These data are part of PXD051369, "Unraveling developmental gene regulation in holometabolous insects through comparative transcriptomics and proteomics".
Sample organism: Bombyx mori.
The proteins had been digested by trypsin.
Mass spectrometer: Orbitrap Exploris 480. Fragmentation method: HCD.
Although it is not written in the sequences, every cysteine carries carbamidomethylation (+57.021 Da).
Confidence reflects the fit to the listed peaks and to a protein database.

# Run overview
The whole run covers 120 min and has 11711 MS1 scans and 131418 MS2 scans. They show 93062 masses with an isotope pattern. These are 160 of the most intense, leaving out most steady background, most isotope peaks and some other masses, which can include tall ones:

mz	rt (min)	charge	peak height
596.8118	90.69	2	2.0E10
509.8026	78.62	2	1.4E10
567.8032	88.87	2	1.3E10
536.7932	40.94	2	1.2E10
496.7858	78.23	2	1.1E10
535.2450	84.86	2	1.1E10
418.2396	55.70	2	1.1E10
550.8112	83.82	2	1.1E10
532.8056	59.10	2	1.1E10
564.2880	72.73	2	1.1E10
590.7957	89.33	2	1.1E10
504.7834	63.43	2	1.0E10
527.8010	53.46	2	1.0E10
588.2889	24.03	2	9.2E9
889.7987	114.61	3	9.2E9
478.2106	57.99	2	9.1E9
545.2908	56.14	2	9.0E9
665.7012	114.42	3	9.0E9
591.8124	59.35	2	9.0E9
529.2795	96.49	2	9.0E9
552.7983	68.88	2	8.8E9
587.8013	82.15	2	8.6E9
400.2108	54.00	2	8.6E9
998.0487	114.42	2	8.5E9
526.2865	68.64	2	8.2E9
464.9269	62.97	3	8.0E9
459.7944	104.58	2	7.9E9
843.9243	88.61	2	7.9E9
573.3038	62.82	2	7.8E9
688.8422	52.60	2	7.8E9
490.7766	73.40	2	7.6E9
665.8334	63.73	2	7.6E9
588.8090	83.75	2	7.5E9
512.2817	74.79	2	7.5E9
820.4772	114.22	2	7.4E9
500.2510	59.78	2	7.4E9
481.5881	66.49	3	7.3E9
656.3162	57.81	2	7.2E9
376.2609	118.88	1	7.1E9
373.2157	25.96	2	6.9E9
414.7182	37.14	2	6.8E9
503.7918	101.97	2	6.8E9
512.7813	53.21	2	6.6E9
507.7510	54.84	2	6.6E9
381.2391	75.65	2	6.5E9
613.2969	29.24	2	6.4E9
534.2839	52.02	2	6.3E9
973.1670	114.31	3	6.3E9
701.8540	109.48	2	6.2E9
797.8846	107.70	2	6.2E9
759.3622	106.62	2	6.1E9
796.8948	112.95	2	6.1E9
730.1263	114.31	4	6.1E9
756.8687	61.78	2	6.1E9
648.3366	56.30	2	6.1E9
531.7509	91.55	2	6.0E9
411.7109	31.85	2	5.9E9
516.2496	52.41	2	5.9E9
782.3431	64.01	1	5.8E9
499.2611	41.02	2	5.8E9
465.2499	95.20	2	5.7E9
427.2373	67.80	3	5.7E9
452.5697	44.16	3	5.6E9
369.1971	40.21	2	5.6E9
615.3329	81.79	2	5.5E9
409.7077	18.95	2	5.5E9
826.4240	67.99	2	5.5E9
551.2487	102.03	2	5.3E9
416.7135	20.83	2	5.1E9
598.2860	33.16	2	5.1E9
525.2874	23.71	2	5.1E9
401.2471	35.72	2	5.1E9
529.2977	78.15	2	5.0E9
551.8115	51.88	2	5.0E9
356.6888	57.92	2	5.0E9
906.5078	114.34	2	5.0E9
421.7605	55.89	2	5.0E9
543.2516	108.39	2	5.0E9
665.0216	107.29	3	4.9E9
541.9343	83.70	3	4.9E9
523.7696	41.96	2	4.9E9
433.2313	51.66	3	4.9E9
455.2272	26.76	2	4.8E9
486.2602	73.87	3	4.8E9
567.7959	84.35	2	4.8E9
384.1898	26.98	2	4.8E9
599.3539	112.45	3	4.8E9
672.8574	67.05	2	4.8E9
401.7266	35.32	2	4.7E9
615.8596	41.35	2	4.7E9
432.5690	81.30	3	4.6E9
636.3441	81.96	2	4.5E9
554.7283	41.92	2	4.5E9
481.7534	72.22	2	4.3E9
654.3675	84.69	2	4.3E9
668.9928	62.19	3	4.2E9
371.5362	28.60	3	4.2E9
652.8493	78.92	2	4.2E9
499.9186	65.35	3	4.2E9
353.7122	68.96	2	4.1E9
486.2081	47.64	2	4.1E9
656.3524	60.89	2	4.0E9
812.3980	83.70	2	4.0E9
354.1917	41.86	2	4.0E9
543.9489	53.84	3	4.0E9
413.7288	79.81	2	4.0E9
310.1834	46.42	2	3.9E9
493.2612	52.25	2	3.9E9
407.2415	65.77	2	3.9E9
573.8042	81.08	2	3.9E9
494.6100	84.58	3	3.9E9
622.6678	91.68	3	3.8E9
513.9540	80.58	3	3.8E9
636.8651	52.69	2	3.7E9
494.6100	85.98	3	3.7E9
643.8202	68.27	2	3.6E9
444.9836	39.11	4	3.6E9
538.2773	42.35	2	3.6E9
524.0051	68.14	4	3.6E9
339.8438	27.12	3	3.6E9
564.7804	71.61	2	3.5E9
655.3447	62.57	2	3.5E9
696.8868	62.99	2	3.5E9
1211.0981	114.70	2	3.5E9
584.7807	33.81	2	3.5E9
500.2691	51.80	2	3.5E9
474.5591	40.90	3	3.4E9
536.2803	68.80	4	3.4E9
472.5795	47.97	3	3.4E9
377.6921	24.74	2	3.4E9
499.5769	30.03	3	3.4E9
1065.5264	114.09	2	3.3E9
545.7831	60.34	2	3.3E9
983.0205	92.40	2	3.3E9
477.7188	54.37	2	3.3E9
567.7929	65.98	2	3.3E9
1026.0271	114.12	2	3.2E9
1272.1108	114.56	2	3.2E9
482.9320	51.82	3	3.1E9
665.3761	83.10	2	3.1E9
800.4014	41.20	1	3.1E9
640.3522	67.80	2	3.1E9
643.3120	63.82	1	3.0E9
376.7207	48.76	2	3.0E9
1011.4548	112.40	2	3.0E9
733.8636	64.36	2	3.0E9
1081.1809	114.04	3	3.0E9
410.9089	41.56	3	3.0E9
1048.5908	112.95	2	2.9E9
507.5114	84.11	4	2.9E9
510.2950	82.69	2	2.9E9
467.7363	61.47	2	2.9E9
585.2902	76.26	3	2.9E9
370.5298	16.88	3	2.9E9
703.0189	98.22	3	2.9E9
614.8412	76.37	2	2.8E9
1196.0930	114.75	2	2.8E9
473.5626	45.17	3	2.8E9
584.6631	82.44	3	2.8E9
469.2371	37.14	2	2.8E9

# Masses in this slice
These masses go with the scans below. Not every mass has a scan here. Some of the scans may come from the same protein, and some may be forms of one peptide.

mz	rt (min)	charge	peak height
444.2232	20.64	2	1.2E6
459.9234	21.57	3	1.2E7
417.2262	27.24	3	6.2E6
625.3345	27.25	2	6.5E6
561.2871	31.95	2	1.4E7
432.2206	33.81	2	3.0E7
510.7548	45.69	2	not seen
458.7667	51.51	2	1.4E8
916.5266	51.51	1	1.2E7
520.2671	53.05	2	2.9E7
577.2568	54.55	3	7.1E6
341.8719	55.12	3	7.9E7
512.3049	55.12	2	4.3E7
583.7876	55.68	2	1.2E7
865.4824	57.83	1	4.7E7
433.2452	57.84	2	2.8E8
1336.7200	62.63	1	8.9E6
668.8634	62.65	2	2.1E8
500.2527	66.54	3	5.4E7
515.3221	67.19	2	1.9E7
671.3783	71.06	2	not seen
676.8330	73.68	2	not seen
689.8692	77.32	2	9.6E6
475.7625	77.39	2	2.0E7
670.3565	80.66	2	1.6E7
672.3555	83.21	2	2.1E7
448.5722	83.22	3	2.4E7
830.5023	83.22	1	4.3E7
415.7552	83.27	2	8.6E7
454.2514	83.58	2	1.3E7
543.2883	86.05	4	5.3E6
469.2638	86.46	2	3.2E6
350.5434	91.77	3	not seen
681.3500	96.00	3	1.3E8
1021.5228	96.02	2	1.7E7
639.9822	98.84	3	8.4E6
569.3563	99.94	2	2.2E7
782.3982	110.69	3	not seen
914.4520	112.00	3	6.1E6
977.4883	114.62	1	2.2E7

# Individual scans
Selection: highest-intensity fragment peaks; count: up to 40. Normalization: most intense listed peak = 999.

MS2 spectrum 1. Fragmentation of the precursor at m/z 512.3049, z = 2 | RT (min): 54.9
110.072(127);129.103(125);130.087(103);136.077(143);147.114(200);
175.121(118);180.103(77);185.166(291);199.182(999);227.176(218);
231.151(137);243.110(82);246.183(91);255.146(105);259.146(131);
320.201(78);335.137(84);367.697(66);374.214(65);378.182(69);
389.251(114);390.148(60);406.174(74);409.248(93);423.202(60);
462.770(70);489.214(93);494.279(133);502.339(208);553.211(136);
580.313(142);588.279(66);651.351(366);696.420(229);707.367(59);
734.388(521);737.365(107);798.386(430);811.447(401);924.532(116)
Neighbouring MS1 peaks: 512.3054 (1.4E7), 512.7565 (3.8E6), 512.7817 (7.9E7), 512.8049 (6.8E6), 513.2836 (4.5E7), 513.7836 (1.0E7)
Annotated peaks: 175.12: y1, 389.25: y3, 502.34: y4, 320.20: y5^2, 696.42: y6, 811.45: y7, 924.53: y8, 462.77: y8^2, 185.17: a2, 423.20: internal LDGH, 110.07: Imm-H
Top hit: VLDGHLLTR (0.99)
Source protein: Elongation factor 1-gamma (692391, A0A8R2DL95)
Likely interfering peptide: LIM(+15.99)AGNYVK (2+, m/z 512.78): 147.11: y1, 227.18: b2, 246.18: y2, 374.21: b3, 409.25: y3, 580.31: y5, 651.35: y6, 798.39: y7

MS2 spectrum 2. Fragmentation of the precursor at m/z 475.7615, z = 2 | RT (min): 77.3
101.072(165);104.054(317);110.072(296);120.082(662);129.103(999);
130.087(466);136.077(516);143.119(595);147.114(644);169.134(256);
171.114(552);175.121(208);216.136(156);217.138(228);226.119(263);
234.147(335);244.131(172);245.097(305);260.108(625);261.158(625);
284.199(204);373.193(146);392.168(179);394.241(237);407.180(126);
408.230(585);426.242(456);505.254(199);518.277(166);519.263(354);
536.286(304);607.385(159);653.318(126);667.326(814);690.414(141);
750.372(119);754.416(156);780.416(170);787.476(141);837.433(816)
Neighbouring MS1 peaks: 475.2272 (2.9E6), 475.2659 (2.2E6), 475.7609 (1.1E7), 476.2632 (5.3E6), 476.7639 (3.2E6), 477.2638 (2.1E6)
Annotated peaks: 147.11: y1, 261.16: y2, 408.23: y3, 536.29: y4, 667.33: y5, 780.42: y6, 837.43: y7, 171.11: b2, 284.20: b3, 129.10: y1-H2O, 130.09: y1-NH3, 244.13: y2-NH3, 518.28: y4-H2O, 519.26: y4-NH3, 143.12: a2, 260.11: internal MQ, 373.19: internal IMQ, 407.18: internal MQF, 101.07: Imm-Q, 104.05: Imm-M, 120.08: Imm-F
Top hit: LGIMQFNK (0.99)
Source protein: Elongation factor 1-gamma (692391, A0A8R2DL95)

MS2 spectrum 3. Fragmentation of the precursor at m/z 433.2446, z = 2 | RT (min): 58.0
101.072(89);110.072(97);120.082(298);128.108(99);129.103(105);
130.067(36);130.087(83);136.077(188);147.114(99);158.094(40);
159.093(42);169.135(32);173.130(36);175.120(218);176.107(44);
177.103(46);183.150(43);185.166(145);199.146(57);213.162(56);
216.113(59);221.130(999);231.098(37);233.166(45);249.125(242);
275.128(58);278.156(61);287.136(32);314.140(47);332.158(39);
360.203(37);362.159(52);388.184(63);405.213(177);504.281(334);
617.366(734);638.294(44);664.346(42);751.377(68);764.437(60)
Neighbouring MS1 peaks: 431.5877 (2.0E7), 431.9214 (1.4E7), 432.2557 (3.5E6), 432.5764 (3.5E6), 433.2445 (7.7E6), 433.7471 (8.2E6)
Annotated peaks: 175.12: y1, 405.21: y3, 504.28: y4, 617.37: y5, 764.44: y6, 249.13: b2, 158.09: y1-NH3, 287.14: y2-NH3, 388.18: y3-NH3, 221.13: a2, 185.17: internal LV-CO, 213.16: internal LV, 231.10: internal TE, 120.08: Imm-F
Top hit: TFLVTER (0.99)
Source protein: Elongation factor 1-gamma (692391, A0A8R2DL95)

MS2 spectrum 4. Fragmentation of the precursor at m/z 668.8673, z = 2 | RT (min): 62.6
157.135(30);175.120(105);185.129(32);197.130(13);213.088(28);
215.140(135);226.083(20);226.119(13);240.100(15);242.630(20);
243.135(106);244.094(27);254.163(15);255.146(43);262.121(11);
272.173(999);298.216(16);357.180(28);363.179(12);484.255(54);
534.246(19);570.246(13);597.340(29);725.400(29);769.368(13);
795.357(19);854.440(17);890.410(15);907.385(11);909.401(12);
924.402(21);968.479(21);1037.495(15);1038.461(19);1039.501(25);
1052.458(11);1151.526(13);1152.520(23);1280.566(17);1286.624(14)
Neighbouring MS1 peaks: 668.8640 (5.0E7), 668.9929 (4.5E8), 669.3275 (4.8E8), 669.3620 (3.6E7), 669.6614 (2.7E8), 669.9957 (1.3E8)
Annotated peaks: 769.37: y7, 968.48: y9, 1039.50: y10, 185.13: b2, 298.22: b3, 157.14: a2
Top hit: ALIAAQYSGTDVK (0.90)
Source protein: Elongation factor 1-gamma (692391, A0A8R2DL95)
Likely interfering peptide: LENPQHGNFNEQLPDPR (3+, m/z 668.99): 175.12: y1, 243.14: b2, 272.17: y2, 357.18: b3, 484.26: y4, 597.34: y5, 725.40: y6, 854.44: y7, 890.41: b8, 1151.53: b10, 1280.57: b11, 1286.62: y11

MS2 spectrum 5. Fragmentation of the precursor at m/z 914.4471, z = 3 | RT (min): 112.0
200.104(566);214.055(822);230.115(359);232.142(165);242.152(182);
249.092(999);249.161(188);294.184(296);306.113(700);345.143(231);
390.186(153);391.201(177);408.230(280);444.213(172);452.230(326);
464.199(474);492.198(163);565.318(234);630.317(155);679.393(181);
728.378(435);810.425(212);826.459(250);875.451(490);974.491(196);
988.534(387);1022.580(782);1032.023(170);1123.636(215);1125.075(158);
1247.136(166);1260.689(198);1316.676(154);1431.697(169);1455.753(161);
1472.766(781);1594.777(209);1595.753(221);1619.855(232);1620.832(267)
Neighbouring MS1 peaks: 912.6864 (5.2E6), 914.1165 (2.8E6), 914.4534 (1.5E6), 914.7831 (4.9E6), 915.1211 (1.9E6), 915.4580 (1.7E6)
Annotated peaks: 294.18: y2, 408.23: y3, 679.39: y6, 826.46: y7, 1022.58: y9, 1123.64: y10, 1260.69: y11, 1472.77: y13, 1619.86: y14, 810.43: y14^2, 1032.02: y18^2, 1125.08: y20^2, 249.09: b2, 306.11: b3, 492.20: b4, 391.20: y3-NH3, 1455.75: y13-NH3, 728.38: y13-NH3^2, 464.20: a4, 345.14: internal TEN, 444.21: internal VTEN
Top hit: TM(+15.99)GWSVTENVFPDHTPVFGTLNFK as its M+1 isotope (0.99)
Source protein: Glutaminyl-peptide cyclotransferase (A0A8R2GA92)

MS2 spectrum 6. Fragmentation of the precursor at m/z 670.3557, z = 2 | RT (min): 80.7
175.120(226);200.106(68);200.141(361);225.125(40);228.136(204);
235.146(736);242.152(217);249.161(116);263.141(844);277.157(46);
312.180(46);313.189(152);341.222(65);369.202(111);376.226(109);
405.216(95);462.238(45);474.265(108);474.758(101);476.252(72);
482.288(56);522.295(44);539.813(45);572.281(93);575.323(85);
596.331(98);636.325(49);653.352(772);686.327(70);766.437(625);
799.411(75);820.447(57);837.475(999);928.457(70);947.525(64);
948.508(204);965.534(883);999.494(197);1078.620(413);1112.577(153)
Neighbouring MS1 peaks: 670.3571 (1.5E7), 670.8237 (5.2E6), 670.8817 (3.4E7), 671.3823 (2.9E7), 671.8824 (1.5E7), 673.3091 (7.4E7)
Annotated peaks: 175.12: y1, 572.28: y5, 686.33: y6, 799.41: y7, 928.46: y8, 999.49: y9, 1112.58: y10, 228.14: b2, 341.22: b3, 200.14: a2
Top hit: NIIAELNPNADR (0.99)
Source protein: Glutaminyl-peptide cyclotransferase (A0A8R2GA92)

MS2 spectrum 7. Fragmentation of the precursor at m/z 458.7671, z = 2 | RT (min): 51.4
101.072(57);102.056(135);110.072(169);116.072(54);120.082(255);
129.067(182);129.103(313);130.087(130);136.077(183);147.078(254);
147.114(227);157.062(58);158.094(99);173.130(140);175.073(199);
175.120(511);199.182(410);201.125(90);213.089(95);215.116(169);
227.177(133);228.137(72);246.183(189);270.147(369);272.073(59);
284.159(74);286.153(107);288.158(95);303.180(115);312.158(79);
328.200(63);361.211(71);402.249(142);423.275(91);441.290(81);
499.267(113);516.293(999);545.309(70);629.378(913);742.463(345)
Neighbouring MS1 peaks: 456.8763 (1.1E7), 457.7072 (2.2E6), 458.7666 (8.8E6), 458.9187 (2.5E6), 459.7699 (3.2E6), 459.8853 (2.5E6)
Annotated peaks: 175.12: y1, 303.18: y2, 402.25: y3, 516.29: y4, 629.38: y5, 742.46: y6, 175.07: b2, 288.16: b3, 158.09: y1-NH3, 286.15: y2-NH3, 499.27: y4-NH3, 157.06: b2-H2O, 270.15: b3-H2O, 147.08: a2, 173.13: internal SL-CO, 199.18: internal LI-CO, 201.13: internal SL, 227.18: internal LI, 228.14: internal IN, 101.07: Imm-Q
Top hit: SSLINVQR (0.99)
Source protein: Elongation factor 1-gamma (692391, A0A8R2DL95)

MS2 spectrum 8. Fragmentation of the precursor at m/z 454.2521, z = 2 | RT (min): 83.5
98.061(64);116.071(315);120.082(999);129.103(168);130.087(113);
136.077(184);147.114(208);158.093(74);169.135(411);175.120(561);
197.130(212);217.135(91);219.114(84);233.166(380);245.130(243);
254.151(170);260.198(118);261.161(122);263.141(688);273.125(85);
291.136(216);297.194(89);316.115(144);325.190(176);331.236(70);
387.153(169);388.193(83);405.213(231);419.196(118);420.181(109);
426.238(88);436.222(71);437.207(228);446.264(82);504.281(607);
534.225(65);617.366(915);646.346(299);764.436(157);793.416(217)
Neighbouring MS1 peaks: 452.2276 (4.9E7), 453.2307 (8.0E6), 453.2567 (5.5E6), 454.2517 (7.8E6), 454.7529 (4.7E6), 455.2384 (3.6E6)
Compared with scan 3, the neutral mass is about 42.01 Da heavier. Shared peaks include that scan's y1, y3, y4, y5 and y6. Moved by the same mass: scan 3's b2 to 291.14.
Annotated peaks: 175.12: y1, 405.21: y3, 504.28: y4, 617.37: y5, 764.44: y6, 291.14: b2, 158.09: y1-NH3, 273.13: b2-H2O, 116.07: a1, 263.14: a2, 233.17: internal FL-CO, 261.16: internal FL, 120.08: Imm-F
Top hit: (+42.01)-TFLVTER (0.85); alternatively something unlisted (0.15)
Source protein: Elongation factor 1-gamma (692391, A0A8R2DL95)

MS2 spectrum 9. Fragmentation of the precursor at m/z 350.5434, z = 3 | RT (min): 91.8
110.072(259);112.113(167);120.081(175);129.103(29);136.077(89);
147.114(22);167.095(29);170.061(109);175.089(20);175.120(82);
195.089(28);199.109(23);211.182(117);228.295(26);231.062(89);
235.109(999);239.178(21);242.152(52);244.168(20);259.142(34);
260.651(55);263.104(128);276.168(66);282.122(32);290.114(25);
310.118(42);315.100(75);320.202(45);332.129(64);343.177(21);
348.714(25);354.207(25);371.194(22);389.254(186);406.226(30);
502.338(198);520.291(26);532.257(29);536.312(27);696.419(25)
Relative to scan 1, this peptide measures about 26.01 Da heavier. The peaks in common include that scan's y1, y3, y4, y5^2 and y6.
Annotated peaks: 175.12: y1, 276.17: y2, 389.25: y3, 502.34: y4, 320.20: y5^2, 696.42: y6, 348.71: y6^2, 406.23: y7^2, 239.18: b2, 354.21: b3, 259.14: y2-NH3, 211.18: a2, 310.12: internal DGH, 110.07: Imm-H
Top hit: (+26.02)-VLDGHLLTR (0.85); alternatively something unlisted (0.15)
Source protein: Elongation factor 1-gamma (692391, A0A8R2DL95)

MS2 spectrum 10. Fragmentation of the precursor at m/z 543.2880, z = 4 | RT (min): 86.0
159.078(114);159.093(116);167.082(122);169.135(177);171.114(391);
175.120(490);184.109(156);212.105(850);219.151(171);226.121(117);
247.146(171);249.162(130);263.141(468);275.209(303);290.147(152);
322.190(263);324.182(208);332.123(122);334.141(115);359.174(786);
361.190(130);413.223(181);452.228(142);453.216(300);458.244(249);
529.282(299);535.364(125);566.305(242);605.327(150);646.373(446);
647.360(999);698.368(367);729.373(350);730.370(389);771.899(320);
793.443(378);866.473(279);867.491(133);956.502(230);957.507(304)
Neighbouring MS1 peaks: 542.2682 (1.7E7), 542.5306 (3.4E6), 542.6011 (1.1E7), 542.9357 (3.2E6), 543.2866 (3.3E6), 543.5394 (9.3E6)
Annotated peaks: 275.21: y2, 535.36: y4, 866.47: y7, 605.33: y10^2, 698.37: y12^2, 771.90: y13^2, 171.11: b2, 529.28: b5
Top hit: VAPNFVFGETNKSEDFLKK (0.90)
Source protein: Elongation factor 1-gamma (692391, A0A8R2DL95)

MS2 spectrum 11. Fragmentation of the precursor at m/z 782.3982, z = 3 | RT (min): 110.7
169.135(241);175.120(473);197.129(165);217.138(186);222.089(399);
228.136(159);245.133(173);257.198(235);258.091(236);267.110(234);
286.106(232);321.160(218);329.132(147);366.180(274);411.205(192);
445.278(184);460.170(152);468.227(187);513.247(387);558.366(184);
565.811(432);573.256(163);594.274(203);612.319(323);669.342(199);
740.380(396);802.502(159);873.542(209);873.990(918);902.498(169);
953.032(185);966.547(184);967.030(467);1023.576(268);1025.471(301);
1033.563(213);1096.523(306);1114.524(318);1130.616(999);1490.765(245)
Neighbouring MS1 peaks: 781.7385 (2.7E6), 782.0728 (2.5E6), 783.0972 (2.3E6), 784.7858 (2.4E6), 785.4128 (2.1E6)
Annotated peaks: 445.28: y4, 558.37: y5, 802.50: y7, 1033.56: y9, 1130.62: y10, 565.81: y10^2, 267.11: b2, 366.18: b3, 513.25: b4, 612.32: b5, 669.34: b6, 740.38: b7, 1114.52: b11, 1025.47: b10-H2O, 1096.52: b11-H2O, 169.14: internal VP-CO, 197.13: internal VP, 217.14: internal ML-CO, 228.14: internal LN, 245.13: internal ML, 258.09: internal PC, 329.13: internal PCA, 460.17: internal PCAM, 573.26: internal PCAML
Top hit: EHVFVGATDSAVPCAMLLNLAK as its M+2 isotope (0.90)
Source protein: Glutaminyl-peptide cyclotransferase (A0A8R2GA92)

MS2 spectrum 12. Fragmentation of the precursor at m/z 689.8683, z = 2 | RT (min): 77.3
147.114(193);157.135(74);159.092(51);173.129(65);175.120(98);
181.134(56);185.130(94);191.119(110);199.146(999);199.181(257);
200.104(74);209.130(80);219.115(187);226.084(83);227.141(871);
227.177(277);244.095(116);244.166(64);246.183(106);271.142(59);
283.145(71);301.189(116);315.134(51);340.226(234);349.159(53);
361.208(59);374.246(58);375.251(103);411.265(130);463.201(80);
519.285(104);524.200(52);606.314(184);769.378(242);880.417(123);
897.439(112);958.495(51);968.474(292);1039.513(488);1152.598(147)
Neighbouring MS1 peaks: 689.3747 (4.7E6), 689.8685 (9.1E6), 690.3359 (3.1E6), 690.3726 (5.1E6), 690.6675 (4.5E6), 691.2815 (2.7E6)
Against scan 4, this peptide measures about 42.00 Da heavier. Recurring here: scan 4's y7, y9 and y10. Shifted by that mass: that scan's b3 to 340.23.
Annotated peaks: 147.11: y1, 246.18: y2, 361.21: y3, 519.29: y5, 606.31: y6, 769.38: y7, 897.44: y8, 968.47: y9, 1039.51: y10, 1152.60: y11, 227.14: b2, 340.23: b3, 411.27: b4, 880.42: y8-NH3, 209.13: b2-H2O, 199.15: a2, 157.14: internal IA-CO, 185.13: internal IA, 199.18: internal LI-CO, 200.10: internal AQ, 227.18: internal LI, 271.14: internal AAQ
Top hit: (+42.01)-ALIAAQYSGTDVK (0.85); alternatively something unlisted (0.15)
Source protein: Elongation factor 1-gamma (692391, A0A8R2DL95)

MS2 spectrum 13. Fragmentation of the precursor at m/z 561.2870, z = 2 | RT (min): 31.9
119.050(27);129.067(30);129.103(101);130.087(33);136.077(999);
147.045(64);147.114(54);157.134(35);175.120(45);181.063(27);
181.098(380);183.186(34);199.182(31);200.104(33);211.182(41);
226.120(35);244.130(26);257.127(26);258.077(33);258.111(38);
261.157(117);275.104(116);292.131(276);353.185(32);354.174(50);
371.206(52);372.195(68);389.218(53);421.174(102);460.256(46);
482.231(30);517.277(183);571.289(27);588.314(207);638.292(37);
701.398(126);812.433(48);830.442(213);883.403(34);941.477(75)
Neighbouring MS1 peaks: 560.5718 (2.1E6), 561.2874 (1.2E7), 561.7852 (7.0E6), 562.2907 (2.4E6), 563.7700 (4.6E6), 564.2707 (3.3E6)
Annotated peaks: 147.11: y1, 261.16: y2, 389.22: y3, 460.26: y4, 517.28: y5, 588.31: y6, 701.40: y7, 830.44: y8, 292.13: b2, 421.17: b3, 129.10: y1-H2O, 130.09: y1-NH3, 244.13: y2-NH3, 371.21: y3-H2O, 372.20: y3-NH3, 571.29: y6-NH3, 812.43: y8-H2O, 941.48: y9-NH3, 275.10: b2-NH3, 129.07: internal AG, 200.10: internal AQ, 257.13: internal GAQ, 258.11: internal QE, 136.08: Imm-Y
Top hit: YQELAGAQNK (0.99)
Source protein: Elongation factor 1-gamma (692391, A0A8R2DL95)

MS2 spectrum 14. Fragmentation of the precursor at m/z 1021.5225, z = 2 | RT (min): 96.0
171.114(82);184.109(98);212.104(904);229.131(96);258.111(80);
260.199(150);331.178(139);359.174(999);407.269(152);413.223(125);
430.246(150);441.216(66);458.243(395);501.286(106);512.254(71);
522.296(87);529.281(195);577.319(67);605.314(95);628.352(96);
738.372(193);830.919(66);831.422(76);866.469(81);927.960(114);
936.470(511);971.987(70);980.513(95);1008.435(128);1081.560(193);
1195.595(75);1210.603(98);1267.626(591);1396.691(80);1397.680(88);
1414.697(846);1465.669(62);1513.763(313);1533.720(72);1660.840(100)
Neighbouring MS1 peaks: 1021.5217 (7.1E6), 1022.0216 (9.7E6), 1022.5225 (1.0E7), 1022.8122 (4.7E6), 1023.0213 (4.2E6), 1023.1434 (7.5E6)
Against scan 10, the neutral mass is about 128.09 Da lighter. Shared peaks include scan 10's b2 and b5. Moved by the same mass: that scan's y4 to 407.27 (y3 here), y7 to 738.37 (y6 here).
Annotated peaks: 260.20: y2, 407.27: y3, 522.30: y4, 738.37: y6, 866.47: y7, 980.51: y8, 1081.56: y9, 1210.60: y10, 1267.63: y11, 1414.70: y12, 1513.76: y13, 1660.84: y14, 830.92: y14^2, 936.47: y16^2, 971.99: y17^2, 171.11: b2, 529.28: b5, 628.35: b6, 1396.69: y12-H2O, 1397.68: y12-NH3, 927.96: y16-NH3^2, 512.25: b5-NH3, 501.29: a5, 184.11: internal PN-CO, 212.10: internal PN, 359.17: internal PNF, 458.24: internal PNFV, 605.31: internal PNFVF, 831.42: y14^2 isotope
Top hit: VAPNFVFGETNKSEDFLK (0.99)
Source protein: Elongation factor 1-gamma (692391, A0A8R2DL95)

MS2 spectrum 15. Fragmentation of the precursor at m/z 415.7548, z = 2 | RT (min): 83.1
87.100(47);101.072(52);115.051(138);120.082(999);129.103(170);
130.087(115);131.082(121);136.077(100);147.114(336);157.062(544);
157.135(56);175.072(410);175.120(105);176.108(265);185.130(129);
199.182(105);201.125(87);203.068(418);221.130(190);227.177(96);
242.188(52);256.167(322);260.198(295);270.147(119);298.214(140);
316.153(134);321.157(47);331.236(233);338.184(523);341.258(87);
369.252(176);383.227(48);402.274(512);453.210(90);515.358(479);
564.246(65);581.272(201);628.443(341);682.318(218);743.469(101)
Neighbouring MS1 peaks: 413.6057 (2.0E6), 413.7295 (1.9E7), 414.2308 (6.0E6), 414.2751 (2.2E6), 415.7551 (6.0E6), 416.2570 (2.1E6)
Annotated peaks: 147.11: y1, 260.20: y2, 331.24: y3, 402.27: y4, 515.36: y5, 628.44: y6, 743.47: y7, 203.07: b2, 316.15: b3, 129.10: y1-H2O, 130.09: y1-NH3, 242.19: y2-H2O, 175.07: a2, 256.17: internal LAA, 298.21: internal LLA, 369.25: internal LLAA
Top hit: SDLLAALK (0.99)
Source protein: Elongation factor 1-gamma (692391, A0A8R2DL95)

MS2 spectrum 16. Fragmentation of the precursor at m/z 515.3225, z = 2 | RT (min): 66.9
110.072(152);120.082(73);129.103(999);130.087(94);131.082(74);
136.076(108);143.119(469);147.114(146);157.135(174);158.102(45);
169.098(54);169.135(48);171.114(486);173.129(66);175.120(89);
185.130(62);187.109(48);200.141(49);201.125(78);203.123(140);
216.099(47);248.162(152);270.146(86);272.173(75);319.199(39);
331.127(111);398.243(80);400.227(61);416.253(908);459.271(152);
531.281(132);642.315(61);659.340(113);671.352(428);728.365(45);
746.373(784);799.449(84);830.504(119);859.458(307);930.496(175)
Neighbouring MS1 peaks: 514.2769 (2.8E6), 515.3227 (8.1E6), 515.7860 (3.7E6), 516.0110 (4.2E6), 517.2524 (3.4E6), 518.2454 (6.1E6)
Annotated peaks: 147.11: y1, 830.50: y8, 200.14: b2, 129.10: y1-H2O, 130.09: y1-NH3, 270.15: b3-NH3
Top hit: AKSDLLAALK (0.60); alternatively something unlisted (0.40)
Source protein: Elongation factor 1-gamma (692391, A0A8R2DL95), if the peptide is right

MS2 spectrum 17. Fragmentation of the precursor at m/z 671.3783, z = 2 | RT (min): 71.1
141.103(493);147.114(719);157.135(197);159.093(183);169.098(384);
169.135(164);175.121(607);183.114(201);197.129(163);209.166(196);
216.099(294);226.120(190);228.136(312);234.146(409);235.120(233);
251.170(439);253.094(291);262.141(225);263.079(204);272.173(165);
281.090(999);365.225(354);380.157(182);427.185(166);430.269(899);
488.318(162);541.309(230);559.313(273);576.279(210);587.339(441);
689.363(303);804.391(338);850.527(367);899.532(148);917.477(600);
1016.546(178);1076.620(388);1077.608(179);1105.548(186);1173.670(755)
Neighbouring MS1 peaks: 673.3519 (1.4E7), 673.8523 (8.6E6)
Annotated peaks: 147.11: y1, 234.15: y2, 430.27: y4, 559.31: y5, 899.53: y8, 228.14: b2
Top hit: LNTNNLIEPVSK (0.90)
Source protein: mRNA-decapping enzyme C-terminal domain-containing protein (A0A8R1WIW8)

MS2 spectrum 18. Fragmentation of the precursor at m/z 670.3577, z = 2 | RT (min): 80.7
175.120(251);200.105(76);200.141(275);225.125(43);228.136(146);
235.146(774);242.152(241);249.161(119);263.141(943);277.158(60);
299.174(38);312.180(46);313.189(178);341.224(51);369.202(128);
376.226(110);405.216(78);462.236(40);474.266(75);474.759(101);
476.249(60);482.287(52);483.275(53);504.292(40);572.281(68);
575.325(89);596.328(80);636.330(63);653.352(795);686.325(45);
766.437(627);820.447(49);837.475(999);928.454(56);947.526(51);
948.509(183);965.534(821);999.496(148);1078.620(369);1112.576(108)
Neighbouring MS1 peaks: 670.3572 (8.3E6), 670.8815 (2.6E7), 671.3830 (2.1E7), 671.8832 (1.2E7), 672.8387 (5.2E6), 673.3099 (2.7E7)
The same precursor as scan 6 and at about the same time. Shared peaks include scan 6's b2, b3, y1, y5, y6, y8, y9 and y10.
Annotated peaks: 175.12: y1, 572.28: y5, 686.33: y6, 928.45: y8, 999.50: y9, 1112.58: y10, 228.14: b2, 341.22: b3, 200.14: a2
Top hit: NIIAELNPNADR (0.90)
Source protein: Glutaminyl-peptide cyclotransferase (A0A8R2GA92)

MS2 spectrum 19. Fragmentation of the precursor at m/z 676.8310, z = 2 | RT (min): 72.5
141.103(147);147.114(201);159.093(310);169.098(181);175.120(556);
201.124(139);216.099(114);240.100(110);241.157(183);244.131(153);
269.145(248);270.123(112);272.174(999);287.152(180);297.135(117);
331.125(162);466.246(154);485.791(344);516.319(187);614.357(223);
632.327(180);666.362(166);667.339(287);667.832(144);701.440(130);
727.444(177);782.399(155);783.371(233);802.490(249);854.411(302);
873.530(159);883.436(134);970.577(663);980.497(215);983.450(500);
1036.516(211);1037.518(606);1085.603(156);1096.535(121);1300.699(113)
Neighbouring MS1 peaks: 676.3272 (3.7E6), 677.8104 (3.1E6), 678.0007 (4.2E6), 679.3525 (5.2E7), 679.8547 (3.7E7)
Annotated peaks: 175.12: y1, 466.25: y4, 666.36: y6, 1036.52: y10, 297.14: b2-H2O, 287.15: a2, 159.09: Imm-W, 1037.52: y10 isotope
Top hit: QWGPTDSIYGAR as its M+2 isotope (0.70); alternatively something unlisted (0.30)
Source protein: Glutaminyl-peptide cyclotransferase (A0A8R2GA92), if the peptide is right

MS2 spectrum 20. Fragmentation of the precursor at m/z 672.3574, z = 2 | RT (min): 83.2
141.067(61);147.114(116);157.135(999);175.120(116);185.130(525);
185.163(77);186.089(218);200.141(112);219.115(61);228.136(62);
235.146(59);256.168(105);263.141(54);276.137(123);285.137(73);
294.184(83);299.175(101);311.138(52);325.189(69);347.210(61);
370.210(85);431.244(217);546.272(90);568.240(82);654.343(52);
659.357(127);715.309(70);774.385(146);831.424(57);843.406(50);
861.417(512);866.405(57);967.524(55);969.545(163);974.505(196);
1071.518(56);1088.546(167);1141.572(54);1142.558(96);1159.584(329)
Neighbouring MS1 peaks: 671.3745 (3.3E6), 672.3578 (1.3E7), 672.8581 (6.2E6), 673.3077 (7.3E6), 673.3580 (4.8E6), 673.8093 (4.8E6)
Annotated peaks: 147.11: y1, 294.18: y2, 431.24: y3, 546.27: y4, 659.36: y5, 774.39: y6, 861.42: y7, 974.51: y8, 1088.55: y9, 1159.58: y10, 185.13: b2, 256.17: b3, 370.21: b4, 843.41: y7-H2O, 1071.52: y9-NH3, 1141.57: y10-H2O, 1142.56: y10-NH3, 157.14: a2, 186.09: internal AN, 200.14: internal NL-CO, 228.14: internal NL, 285.14: internal HF, 299.18: internal IAN
Top hit: AIANLSDLDHFK (0.99)
Source protein: Glutaminyl-peptide cyclotransferase (A0A8R2GA92)

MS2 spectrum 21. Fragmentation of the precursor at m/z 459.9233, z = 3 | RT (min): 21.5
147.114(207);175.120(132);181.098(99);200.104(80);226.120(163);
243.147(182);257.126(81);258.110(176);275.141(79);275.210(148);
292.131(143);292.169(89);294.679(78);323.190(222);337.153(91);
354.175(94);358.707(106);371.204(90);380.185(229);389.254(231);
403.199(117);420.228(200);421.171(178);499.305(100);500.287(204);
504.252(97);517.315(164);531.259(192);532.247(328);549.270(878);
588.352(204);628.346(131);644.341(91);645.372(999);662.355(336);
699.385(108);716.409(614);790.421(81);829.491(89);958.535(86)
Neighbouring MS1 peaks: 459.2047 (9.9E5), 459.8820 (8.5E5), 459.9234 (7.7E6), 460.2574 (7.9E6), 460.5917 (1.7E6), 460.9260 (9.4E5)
Annotated peaks: 147.11: y1, 275.21: y2, 389.25: y3, 517.32: y4, 588.35: y5, 294.68: y5^2, 645.37: y6, 323.19: y6^2, 716.41: y7, 358.71: y7^2, 829.49: y8, 958.54: y9, 292.17: b2, 420.23: b3, 549.27: b4, 275.14: b4^2, 662.36: b5, 790.42: b7, 499.31: y4-H2O, 500.29: y4-NH3, 628.35: y6-NH3, 699.39: y7-NH3, 403.20: b3-NH3, 531.26: b4-H2O, 532.25: b4-NH3, 644.34: b5-H2O, 200.10: internal AQ, 243.15: internal NK, 257.13: internal GAQ, 258.11: internal QE, 292.13: internal YQ, 371.20: internal QNK
Top hit: KYQELAGAQNKK (0.99)
Source protein: Elongation factor 1-gamma (692391, A0A8R2DL95)

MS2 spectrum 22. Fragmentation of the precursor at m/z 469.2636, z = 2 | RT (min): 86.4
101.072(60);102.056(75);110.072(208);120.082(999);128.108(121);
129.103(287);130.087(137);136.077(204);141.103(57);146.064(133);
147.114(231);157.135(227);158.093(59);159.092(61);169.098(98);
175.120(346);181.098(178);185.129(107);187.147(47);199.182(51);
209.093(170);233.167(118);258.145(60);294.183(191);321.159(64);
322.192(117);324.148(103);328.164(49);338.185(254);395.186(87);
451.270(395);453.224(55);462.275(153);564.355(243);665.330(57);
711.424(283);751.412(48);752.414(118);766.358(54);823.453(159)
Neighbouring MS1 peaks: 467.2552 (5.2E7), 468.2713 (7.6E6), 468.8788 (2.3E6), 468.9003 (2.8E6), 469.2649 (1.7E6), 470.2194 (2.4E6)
Annotated peaks: 175.12: y1, 338.19: y2, 451.27: y3, 564.36: y4, 711.42: y5, 158.09: y1-NH3, 321.16: y2-NH3, 209.09: b2-H2O, 102.06: a1, 120.08: Imm-F, 136.08: Imm-Y
Top hit: EPFLLYR (0.99)
Source protein: mRNA-decapping enzyme C-terminal domain-containing protein (A0A8R1WIW8)

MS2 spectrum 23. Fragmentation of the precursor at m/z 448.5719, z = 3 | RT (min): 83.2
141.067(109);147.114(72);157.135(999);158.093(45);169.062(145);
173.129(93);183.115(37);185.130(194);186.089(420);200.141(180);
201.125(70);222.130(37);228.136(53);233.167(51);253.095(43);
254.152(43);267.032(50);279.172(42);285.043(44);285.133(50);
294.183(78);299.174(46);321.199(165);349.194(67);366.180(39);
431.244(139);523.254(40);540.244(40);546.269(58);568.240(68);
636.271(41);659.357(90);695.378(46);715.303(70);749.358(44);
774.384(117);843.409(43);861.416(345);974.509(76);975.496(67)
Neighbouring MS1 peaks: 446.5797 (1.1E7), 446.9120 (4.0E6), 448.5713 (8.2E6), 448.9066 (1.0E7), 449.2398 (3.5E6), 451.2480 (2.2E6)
The same neutral mass as scan 20, at another charge and at about the same time. The peaks in common include scan 20's y1, y2, y3, y4, y5, y6, y7 and y8.
Annotated peaks: 147.11: y1, 294.18: y2, 431.24: y3, 546.27: y4, 659.36: y5, 774.38: y6, 861.42: y7, 974.51: y8, 185.13: b2, 843.41: y7-H2O, 157.14: a2, 158.09: internal AN-CO, 173.13: internal LS-CO, 183.12: internal LS-H2O, 186.09: internal AN, 200.14: internal NL-CO, 201.13: internal LS, 228.14: internal NL, 253.10: internal DH, 299.17: internal IAN, 366.18: internal LDH
Top hit: AIANLSDLDHFK (0.99)
Source protein: Glutaminyl-peptide cyclotransferase (A0A8R2GA92)

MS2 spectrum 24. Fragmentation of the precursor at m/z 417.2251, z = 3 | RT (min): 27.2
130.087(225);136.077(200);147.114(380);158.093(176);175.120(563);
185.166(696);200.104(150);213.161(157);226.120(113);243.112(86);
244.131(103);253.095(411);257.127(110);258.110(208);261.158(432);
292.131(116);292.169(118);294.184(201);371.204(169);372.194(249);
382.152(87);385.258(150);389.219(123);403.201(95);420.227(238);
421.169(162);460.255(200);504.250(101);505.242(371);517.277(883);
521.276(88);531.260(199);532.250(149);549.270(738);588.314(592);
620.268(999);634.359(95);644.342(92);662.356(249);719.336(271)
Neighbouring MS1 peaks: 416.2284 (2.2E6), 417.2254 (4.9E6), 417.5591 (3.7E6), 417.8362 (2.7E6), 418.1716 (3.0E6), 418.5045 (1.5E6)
Against scan 13, this peptide measures about 128.09 Da heavier. Shared peaks include scan 13's y1, y2, y3, y4, y5 and y6. Moved by the same mass: scan 13's b2 to 420.23 (b3 here), b3 to 549.27 (b4 here).
Annotated peaks: 147.11: y1, 261.16: y2, 389.22: y3, 460.26: y4, 517.28: y5, 588.31: y6, 292.17: b2, 420.23: b3, 549.27: b4, 662.36: b5, 130.09: y1-NH3, 244.13: y2-NH3, 371.20: y3-H2O, 372.19: y3-NH3, 403.20: b3-NH3, 531.26: b4-H2O, 532.25: b4-NH3, 644.34: b5-H2O, 521.28: a4, 634.36: a5, 200.10: internal AQ, 243.11: internal QN, 257.13: internal GAQ, 258.11: internal QE, 292.13: internal YQ, 136.08: Imm-Y
Top hit: KYQELAGAQNK (0.99)
Source protein: Elongation factor 1-gamma (692391, A0A8R2DL95)

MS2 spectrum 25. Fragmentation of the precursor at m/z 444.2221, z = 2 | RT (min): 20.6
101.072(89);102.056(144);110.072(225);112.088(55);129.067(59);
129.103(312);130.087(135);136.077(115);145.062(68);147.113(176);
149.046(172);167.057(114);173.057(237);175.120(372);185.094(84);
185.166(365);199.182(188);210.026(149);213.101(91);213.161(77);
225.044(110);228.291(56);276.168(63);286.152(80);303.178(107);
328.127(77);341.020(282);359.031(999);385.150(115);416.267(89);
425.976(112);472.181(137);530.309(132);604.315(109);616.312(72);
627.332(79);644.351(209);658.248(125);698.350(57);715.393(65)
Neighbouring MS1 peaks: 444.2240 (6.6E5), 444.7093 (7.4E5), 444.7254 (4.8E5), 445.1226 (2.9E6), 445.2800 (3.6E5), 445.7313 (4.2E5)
Annotated peaks: 175.12: y1, 303.18: y2, 416.27: y3, 530.31: y4, 644.35: y5, 715.39: y6, 173.06: b2, 472.18: b5, 286.15: y2-NH3, 627.33: y5-NH3, 145.06: a2, 101.07: Imm-Q, 112.09: Imm-R-NH3
Top hit: DGANNLQR (0.99)
Source protein: Glutaminyl-peptide cyclotransferase (A0A8R2GA92)

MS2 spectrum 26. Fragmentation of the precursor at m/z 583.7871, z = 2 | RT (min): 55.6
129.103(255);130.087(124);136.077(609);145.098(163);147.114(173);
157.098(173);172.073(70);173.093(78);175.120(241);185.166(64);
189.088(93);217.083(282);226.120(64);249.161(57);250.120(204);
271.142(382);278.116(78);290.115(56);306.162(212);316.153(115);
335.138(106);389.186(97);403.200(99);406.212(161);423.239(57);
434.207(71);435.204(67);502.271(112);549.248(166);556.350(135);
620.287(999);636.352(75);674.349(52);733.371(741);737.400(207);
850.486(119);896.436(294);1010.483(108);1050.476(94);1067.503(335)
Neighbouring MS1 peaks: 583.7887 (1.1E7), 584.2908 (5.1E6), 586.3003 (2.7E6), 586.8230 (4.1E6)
Annotated peaks: 175.12: y1, 306.16: y2, 435.20: y3, 549.25: y4, 620.29: y5, 733.37: y6, 896.44: y7, 1010.48: y8, 1067.50: y9, 157.10: b2, 271.14: b3, 434.21: b4, 1050.48: y9-NH3, 129.10: a2, 406.21: a4, 172.07: internal GN, 250.12: internal NY-CO, 278.12: internal NY, 335.14: internal GNY, 136.08: Imm-Y
Top hit: VGNYIANEMR (0.99)
Source protein: Glutaminyl-peptide cyclotransferase (A0A8R2GA92)

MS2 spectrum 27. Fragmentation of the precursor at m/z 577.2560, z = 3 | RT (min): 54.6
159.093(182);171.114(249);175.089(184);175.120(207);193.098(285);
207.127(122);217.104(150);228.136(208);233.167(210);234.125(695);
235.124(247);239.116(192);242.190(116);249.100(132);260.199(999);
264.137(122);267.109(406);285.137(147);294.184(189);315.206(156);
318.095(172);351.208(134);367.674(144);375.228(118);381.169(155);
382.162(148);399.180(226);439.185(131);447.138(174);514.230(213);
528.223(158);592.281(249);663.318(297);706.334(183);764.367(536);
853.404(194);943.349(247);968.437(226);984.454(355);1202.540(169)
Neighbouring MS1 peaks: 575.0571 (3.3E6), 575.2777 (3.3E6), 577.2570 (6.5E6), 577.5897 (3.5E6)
Annotated peaks: 260.20: y2, 375.23: y3, 706.33: y6, 853.40: y7, 968.44: y8, 1202.54: y10, 399.18: b3, 528.22: b4, 439.19: b7^2, 242.19: y2-H2O, 381.17: b3-H2O, 234.13: a2, 447.14: internal TDDD
Top hit: NFHEPHDFTDDDIK (0.99)
Source protein: Glutaminyl-peptide cyclotransferase (A0A8R2GA92)

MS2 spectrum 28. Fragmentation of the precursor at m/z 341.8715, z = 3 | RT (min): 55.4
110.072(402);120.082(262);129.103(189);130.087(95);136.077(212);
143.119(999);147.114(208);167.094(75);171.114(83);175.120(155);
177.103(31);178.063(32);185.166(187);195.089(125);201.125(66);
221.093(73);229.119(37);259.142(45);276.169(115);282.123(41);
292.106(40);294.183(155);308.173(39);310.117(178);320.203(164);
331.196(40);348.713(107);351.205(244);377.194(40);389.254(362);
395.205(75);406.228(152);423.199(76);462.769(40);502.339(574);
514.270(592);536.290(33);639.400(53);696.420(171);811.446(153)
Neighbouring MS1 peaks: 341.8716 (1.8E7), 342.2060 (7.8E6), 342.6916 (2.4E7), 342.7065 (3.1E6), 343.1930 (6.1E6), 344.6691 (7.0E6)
Same neutral mass as scan 1, at another charge and at about the same time. Recurring here: scan 1's y1, y3, y4, y5^2, y6, y7 and y8^2.
Annotated peaks: 175.12: y1, 276.17: y2, 389.25: y3, 502.34: y4, 639.40: y5, 320.20: y5^2, 696.42: y6, 348.71: y6^2, 811.45: y7, 406.23: y7^2, 462.77: y8^2, 259.14: y2-NH3, 185.17: a2, 308.17: internal GHL, 310.12: internal DGH, 423.20: internal LDGH, 110.07: Imm-H
Top hit: VLDGHLLTR (0.99)
Source protein: Elongation factor 1-gamma (692391, A0A8R2DL95)

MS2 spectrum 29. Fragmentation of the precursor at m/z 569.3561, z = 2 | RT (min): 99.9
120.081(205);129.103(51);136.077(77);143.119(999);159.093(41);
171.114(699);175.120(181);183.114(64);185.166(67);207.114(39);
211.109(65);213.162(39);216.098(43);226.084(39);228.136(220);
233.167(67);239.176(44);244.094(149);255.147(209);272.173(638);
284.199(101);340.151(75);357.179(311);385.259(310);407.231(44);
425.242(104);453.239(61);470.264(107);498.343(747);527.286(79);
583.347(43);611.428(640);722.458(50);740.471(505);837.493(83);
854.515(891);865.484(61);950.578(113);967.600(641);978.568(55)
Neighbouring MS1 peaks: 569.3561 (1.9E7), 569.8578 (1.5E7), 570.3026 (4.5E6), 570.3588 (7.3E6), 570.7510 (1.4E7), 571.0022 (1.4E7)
Annotated peaks: 175.12: y1, 272.17: y2, 385.26: y3, 498.34: y4, 611.43: y5, 740.47: y6, 854.52: y7, 967.60: y8, 171.11: b2, 284.20: b3, 527.29: b5, 255.15: y2-NH3, 722.46: y6-H2O, 837.49: y7-NH3, 950.58: y8-NH3, 143.12: a2, 185.17: internal VL-CO, 213.16: internal VL, 216.10: internal NE-CO, 226.08: internal NE-H2O, 228.14: internal LN, 244.09: internal NE, 357.18: internal LNE, 470.26: internal LNEI
Top hit: AVLNEILIPR (0.99)
Source protein: Glutaminyl-peptide cyclotransferase (A0A8R2GA92)

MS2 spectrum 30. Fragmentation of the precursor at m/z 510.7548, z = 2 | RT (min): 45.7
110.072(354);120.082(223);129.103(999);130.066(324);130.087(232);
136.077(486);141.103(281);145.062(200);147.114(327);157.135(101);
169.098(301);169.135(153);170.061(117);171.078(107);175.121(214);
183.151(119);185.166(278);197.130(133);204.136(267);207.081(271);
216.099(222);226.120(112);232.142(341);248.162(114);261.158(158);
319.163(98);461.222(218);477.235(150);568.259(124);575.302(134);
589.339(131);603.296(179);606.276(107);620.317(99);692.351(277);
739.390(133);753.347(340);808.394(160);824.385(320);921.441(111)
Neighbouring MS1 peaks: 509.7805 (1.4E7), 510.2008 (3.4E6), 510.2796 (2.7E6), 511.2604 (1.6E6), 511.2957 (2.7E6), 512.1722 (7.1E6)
Annotated peaks: 147.11: y1, 204.14: y2, 319.16: y3, 477.24: y5, 606.28: y6, 753.35: y7, 824.39: y8, 921.44: y9, 461.22: y9^2, 197.13: b2, 129.10: y1-H2O, 130.09: y1-NH3, 169.14: a2, 120.08: Imm-F
Top hit: VPAFESADGK (0.99)
Source protein: Elongation factor 1-gamma (692391, A0A8R2DL95)

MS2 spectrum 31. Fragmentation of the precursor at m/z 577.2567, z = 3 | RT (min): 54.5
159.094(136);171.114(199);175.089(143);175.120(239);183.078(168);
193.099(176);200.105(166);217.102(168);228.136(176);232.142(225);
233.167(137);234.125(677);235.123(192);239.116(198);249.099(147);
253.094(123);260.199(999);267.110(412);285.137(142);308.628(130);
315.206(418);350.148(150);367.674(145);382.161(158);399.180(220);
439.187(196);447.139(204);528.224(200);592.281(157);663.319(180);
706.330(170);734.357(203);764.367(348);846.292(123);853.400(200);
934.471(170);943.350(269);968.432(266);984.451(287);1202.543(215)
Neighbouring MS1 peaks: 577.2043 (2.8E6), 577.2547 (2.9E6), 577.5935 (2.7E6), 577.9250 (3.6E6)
Same precursor as scan 27 and at about the same time. The peaks in common include that scan's b3, b4, b7^2, y2, y6, y7, y8 and y10.
Annotated peaks: 260.20: y2, 706.33: y6, 853.40: y7, 968.43: y8, 1202.54: y10, 399.18: b3, 528.22: b4, 439.19: b7^2, 234.13: a2, 350.15: internal PHD, 447.14: internal TDDD
Top hit: NFHEPHDFTDDDIK (0.90)
Source protein: Glutaminyl-peptide cyclotransferase (A0A8R2GA92)

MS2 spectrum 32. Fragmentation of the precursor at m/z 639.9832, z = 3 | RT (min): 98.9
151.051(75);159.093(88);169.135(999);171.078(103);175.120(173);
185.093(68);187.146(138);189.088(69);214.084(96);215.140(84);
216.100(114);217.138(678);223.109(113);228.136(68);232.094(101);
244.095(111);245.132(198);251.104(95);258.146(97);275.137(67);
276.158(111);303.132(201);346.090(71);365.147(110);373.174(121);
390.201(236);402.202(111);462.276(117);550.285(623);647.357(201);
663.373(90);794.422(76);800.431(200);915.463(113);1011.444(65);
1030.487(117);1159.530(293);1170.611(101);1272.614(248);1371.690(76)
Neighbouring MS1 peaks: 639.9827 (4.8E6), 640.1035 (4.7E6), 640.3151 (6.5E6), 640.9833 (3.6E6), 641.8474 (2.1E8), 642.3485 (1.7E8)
Annotated peaks: 175.12: y1, 550.29: y4, 663.37: y5, 800.43: y6, 915.46: y7, 1030.49: y8, 1159.53: y9, 1272.61: y10, 1371.69: y11, 245.13: b2, 217.14: a2, 214.08: internal SSG-H2O, 216.10: internal SGA, 228.14: internal GAV, 232.09: internal SSG, 303.13: internal SSGA
Top hit: LMSSGAVIEDDHIPFMR (0.99)
Source protein: Glutaminyl-peptide cyclotransferase (A0A8R2GA92)

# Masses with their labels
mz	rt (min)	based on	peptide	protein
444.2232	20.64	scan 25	DGANNLQR	Glutaminyl-peptide cyclotransferase (A0A8R2GA92)
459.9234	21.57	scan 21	KYQELAGAQNKK	Elongation factor 1-gamma (A0A8R2DL95)
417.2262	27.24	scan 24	KYQELAGAQNK	Elongation factor 1-gamma (A0A8R2DL95)
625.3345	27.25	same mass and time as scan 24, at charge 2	KYQELAGAQNK	Elongation factor 1-gamma (A0A8R2DL95)
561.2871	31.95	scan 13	YQELAGAQNK	Elongation factor 1-gamma (A0A8R2DL95)
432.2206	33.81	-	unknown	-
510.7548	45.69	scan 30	VPAFESADGK	Elongation factor 1-gamma (A0A8R2DL95)
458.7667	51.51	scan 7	SSLINVQR	Elongation factor 1-gamma (A0A8R2DL95)
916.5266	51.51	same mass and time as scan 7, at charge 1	SSLINVQR	Elongation factor 1-gamma (A0A8R2DL95)
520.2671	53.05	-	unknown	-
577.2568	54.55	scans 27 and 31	NFHEPHDFTDDDIK	Glutaminyl-peptide cyclotransferase (A0A8R2GA92)
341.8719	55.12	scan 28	VLDGHLLTR	Elongation factor 1-gamma (A0A8R2DL95)
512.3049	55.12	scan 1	VLDGHLLTR	Elongation factor 1-gamma (A0A8R2DL95)
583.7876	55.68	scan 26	VGNYIANEMR	Glutaminyl-peptide cyclotransferase (A0A8R2GA92)
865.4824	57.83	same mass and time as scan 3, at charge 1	TFLVTER	Elongation factor 1-gamma (A0A8R2DL95)
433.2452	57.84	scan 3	TFLVTER	Elongation factor 1-gamma (A0A8R2DL95)
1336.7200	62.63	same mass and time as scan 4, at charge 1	ALIAAQYSGTDVK	Elongation factor 1-gamma (A0A8R2DL95)
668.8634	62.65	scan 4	ALIAAQYSGTDVK	Elongation factor 1-gamma (A0A8R2DL95)
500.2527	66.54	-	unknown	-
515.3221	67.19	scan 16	AKSDLLAALK (uncertain)	Elongation factor 1-gamma (A0A8R2DL95), if the peptide is right
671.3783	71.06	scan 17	LNTNNLIEPVSK	mRNA-decapping enzyme C-terminal domain-containing protein (A0A8R1WIW8)
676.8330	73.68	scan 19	QWGPTDSIYGAR as its M+2 isotope (uncertain)	Glutaminyl-peptide cyclotransferase (A0A8R2GA92), if the peptide is right
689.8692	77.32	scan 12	(+42.01)-ALIAAQYSGTDVK	Elongation factor 1-gamma (A0A8R2DL95)
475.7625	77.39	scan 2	LGIMQFNK	Elongation factor 1-gamma (A0A8R2DL95)
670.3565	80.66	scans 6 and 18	NIIAELNPNADR	Glutaminyl-peptide cyclotransferase (A0A8R2GA92)
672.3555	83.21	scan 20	AIANLSDLDHFK	Glutaminyl-peptide cyclotransferase (A0A8R2GA92)
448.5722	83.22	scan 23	AIANLSDLDHFK	Glutaminyl-peptide cyclotransferase (A0A8R2GA92)
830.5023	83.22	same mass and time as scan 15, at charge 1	SDLLAALK	Elongation factor 1-gamma (A0A8R2DL95)
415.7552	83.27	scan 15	SDLLAALK	Elongation factor 1-gamma (A0A8R2DL95)
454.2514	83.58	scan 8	(+42.01)-TFLVTER	Elongation factor 1-gamma (A0A8R2DL95)
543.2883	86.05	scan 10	VAPNFVFGETNKSEDFLKK	Elongation factor 1-gamma (A0A8R2DL95)
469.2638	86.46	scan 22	EPFLLYR	mRNA-decapping enzyme C-terminal domain-containing protein (A0A8R1WIW8)
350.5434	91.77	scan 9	(+26.02)-VLDGHLLTR	Elongation factor 1-gamma (A0A8R2DL95)
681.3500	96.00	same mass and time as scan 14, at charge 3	VAPNFVFGETNKSEDFLK	Elongation factor 1-gamma (A0A8R2DL95)
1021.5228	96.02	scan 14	VAPNFVFGETNKSEDFLK	Elongation factor 1-gamma (A0A8R2DL95)
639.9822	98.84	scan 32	LMSSGAVIEDDHIPFMR	Glutaminyl-peptide cyclotransferase (A0A8R2GA92)
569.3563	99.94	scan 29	AVLNEILIPR	Glutaminyl-peptide cyclotransferase (A0A8R2GA92)
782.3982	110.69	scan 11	EHVFVGATDSAVPCAMLLNLAK as its M+2 isotope	Glutaminyl-peptide cyclotransferase (A0A8R2GA92)
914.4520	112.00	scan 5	TM(+15.99)GWSVTENVFPDHTPVFGTLNFK as its M+1 isotope	Glutaminyl-peptide cyclotransferase (A0A8R2GA92)
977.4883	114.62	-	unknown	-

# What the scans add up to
- Scans 1, 2, 3, 4, 7, 8, 9, 10, 12, 13, 14, 15, 21, 24, 28 and 30: 12 peptides of Elongation factor 1-gamma (692391, A0A8R2DL95). These scans cover residues 63-94, 100-109, 161-168, 176-199, 225-232 and 263-274 of its 468 residues. Scan 16 may belong here too.
- Scans 5, 6, 11, 18, 20, 23, 25, 26, 27, 29, 31 and 32: 9 peptides of Glutaminyl-peptide cyclotransferase (A0A8R2GA92). These scans cover residues 30-65, 75-120, 135-156, 209-216 and 275-291 of its 342 residues. Scan 19 may belong here too.
- Scans 17 and 22: 2 peptides of mRNA-decapping enzyme C-terminal domain-containing protein (A0A8R1WIW8). These scans cover residues 69-80 and 88-94 of its 403 residues.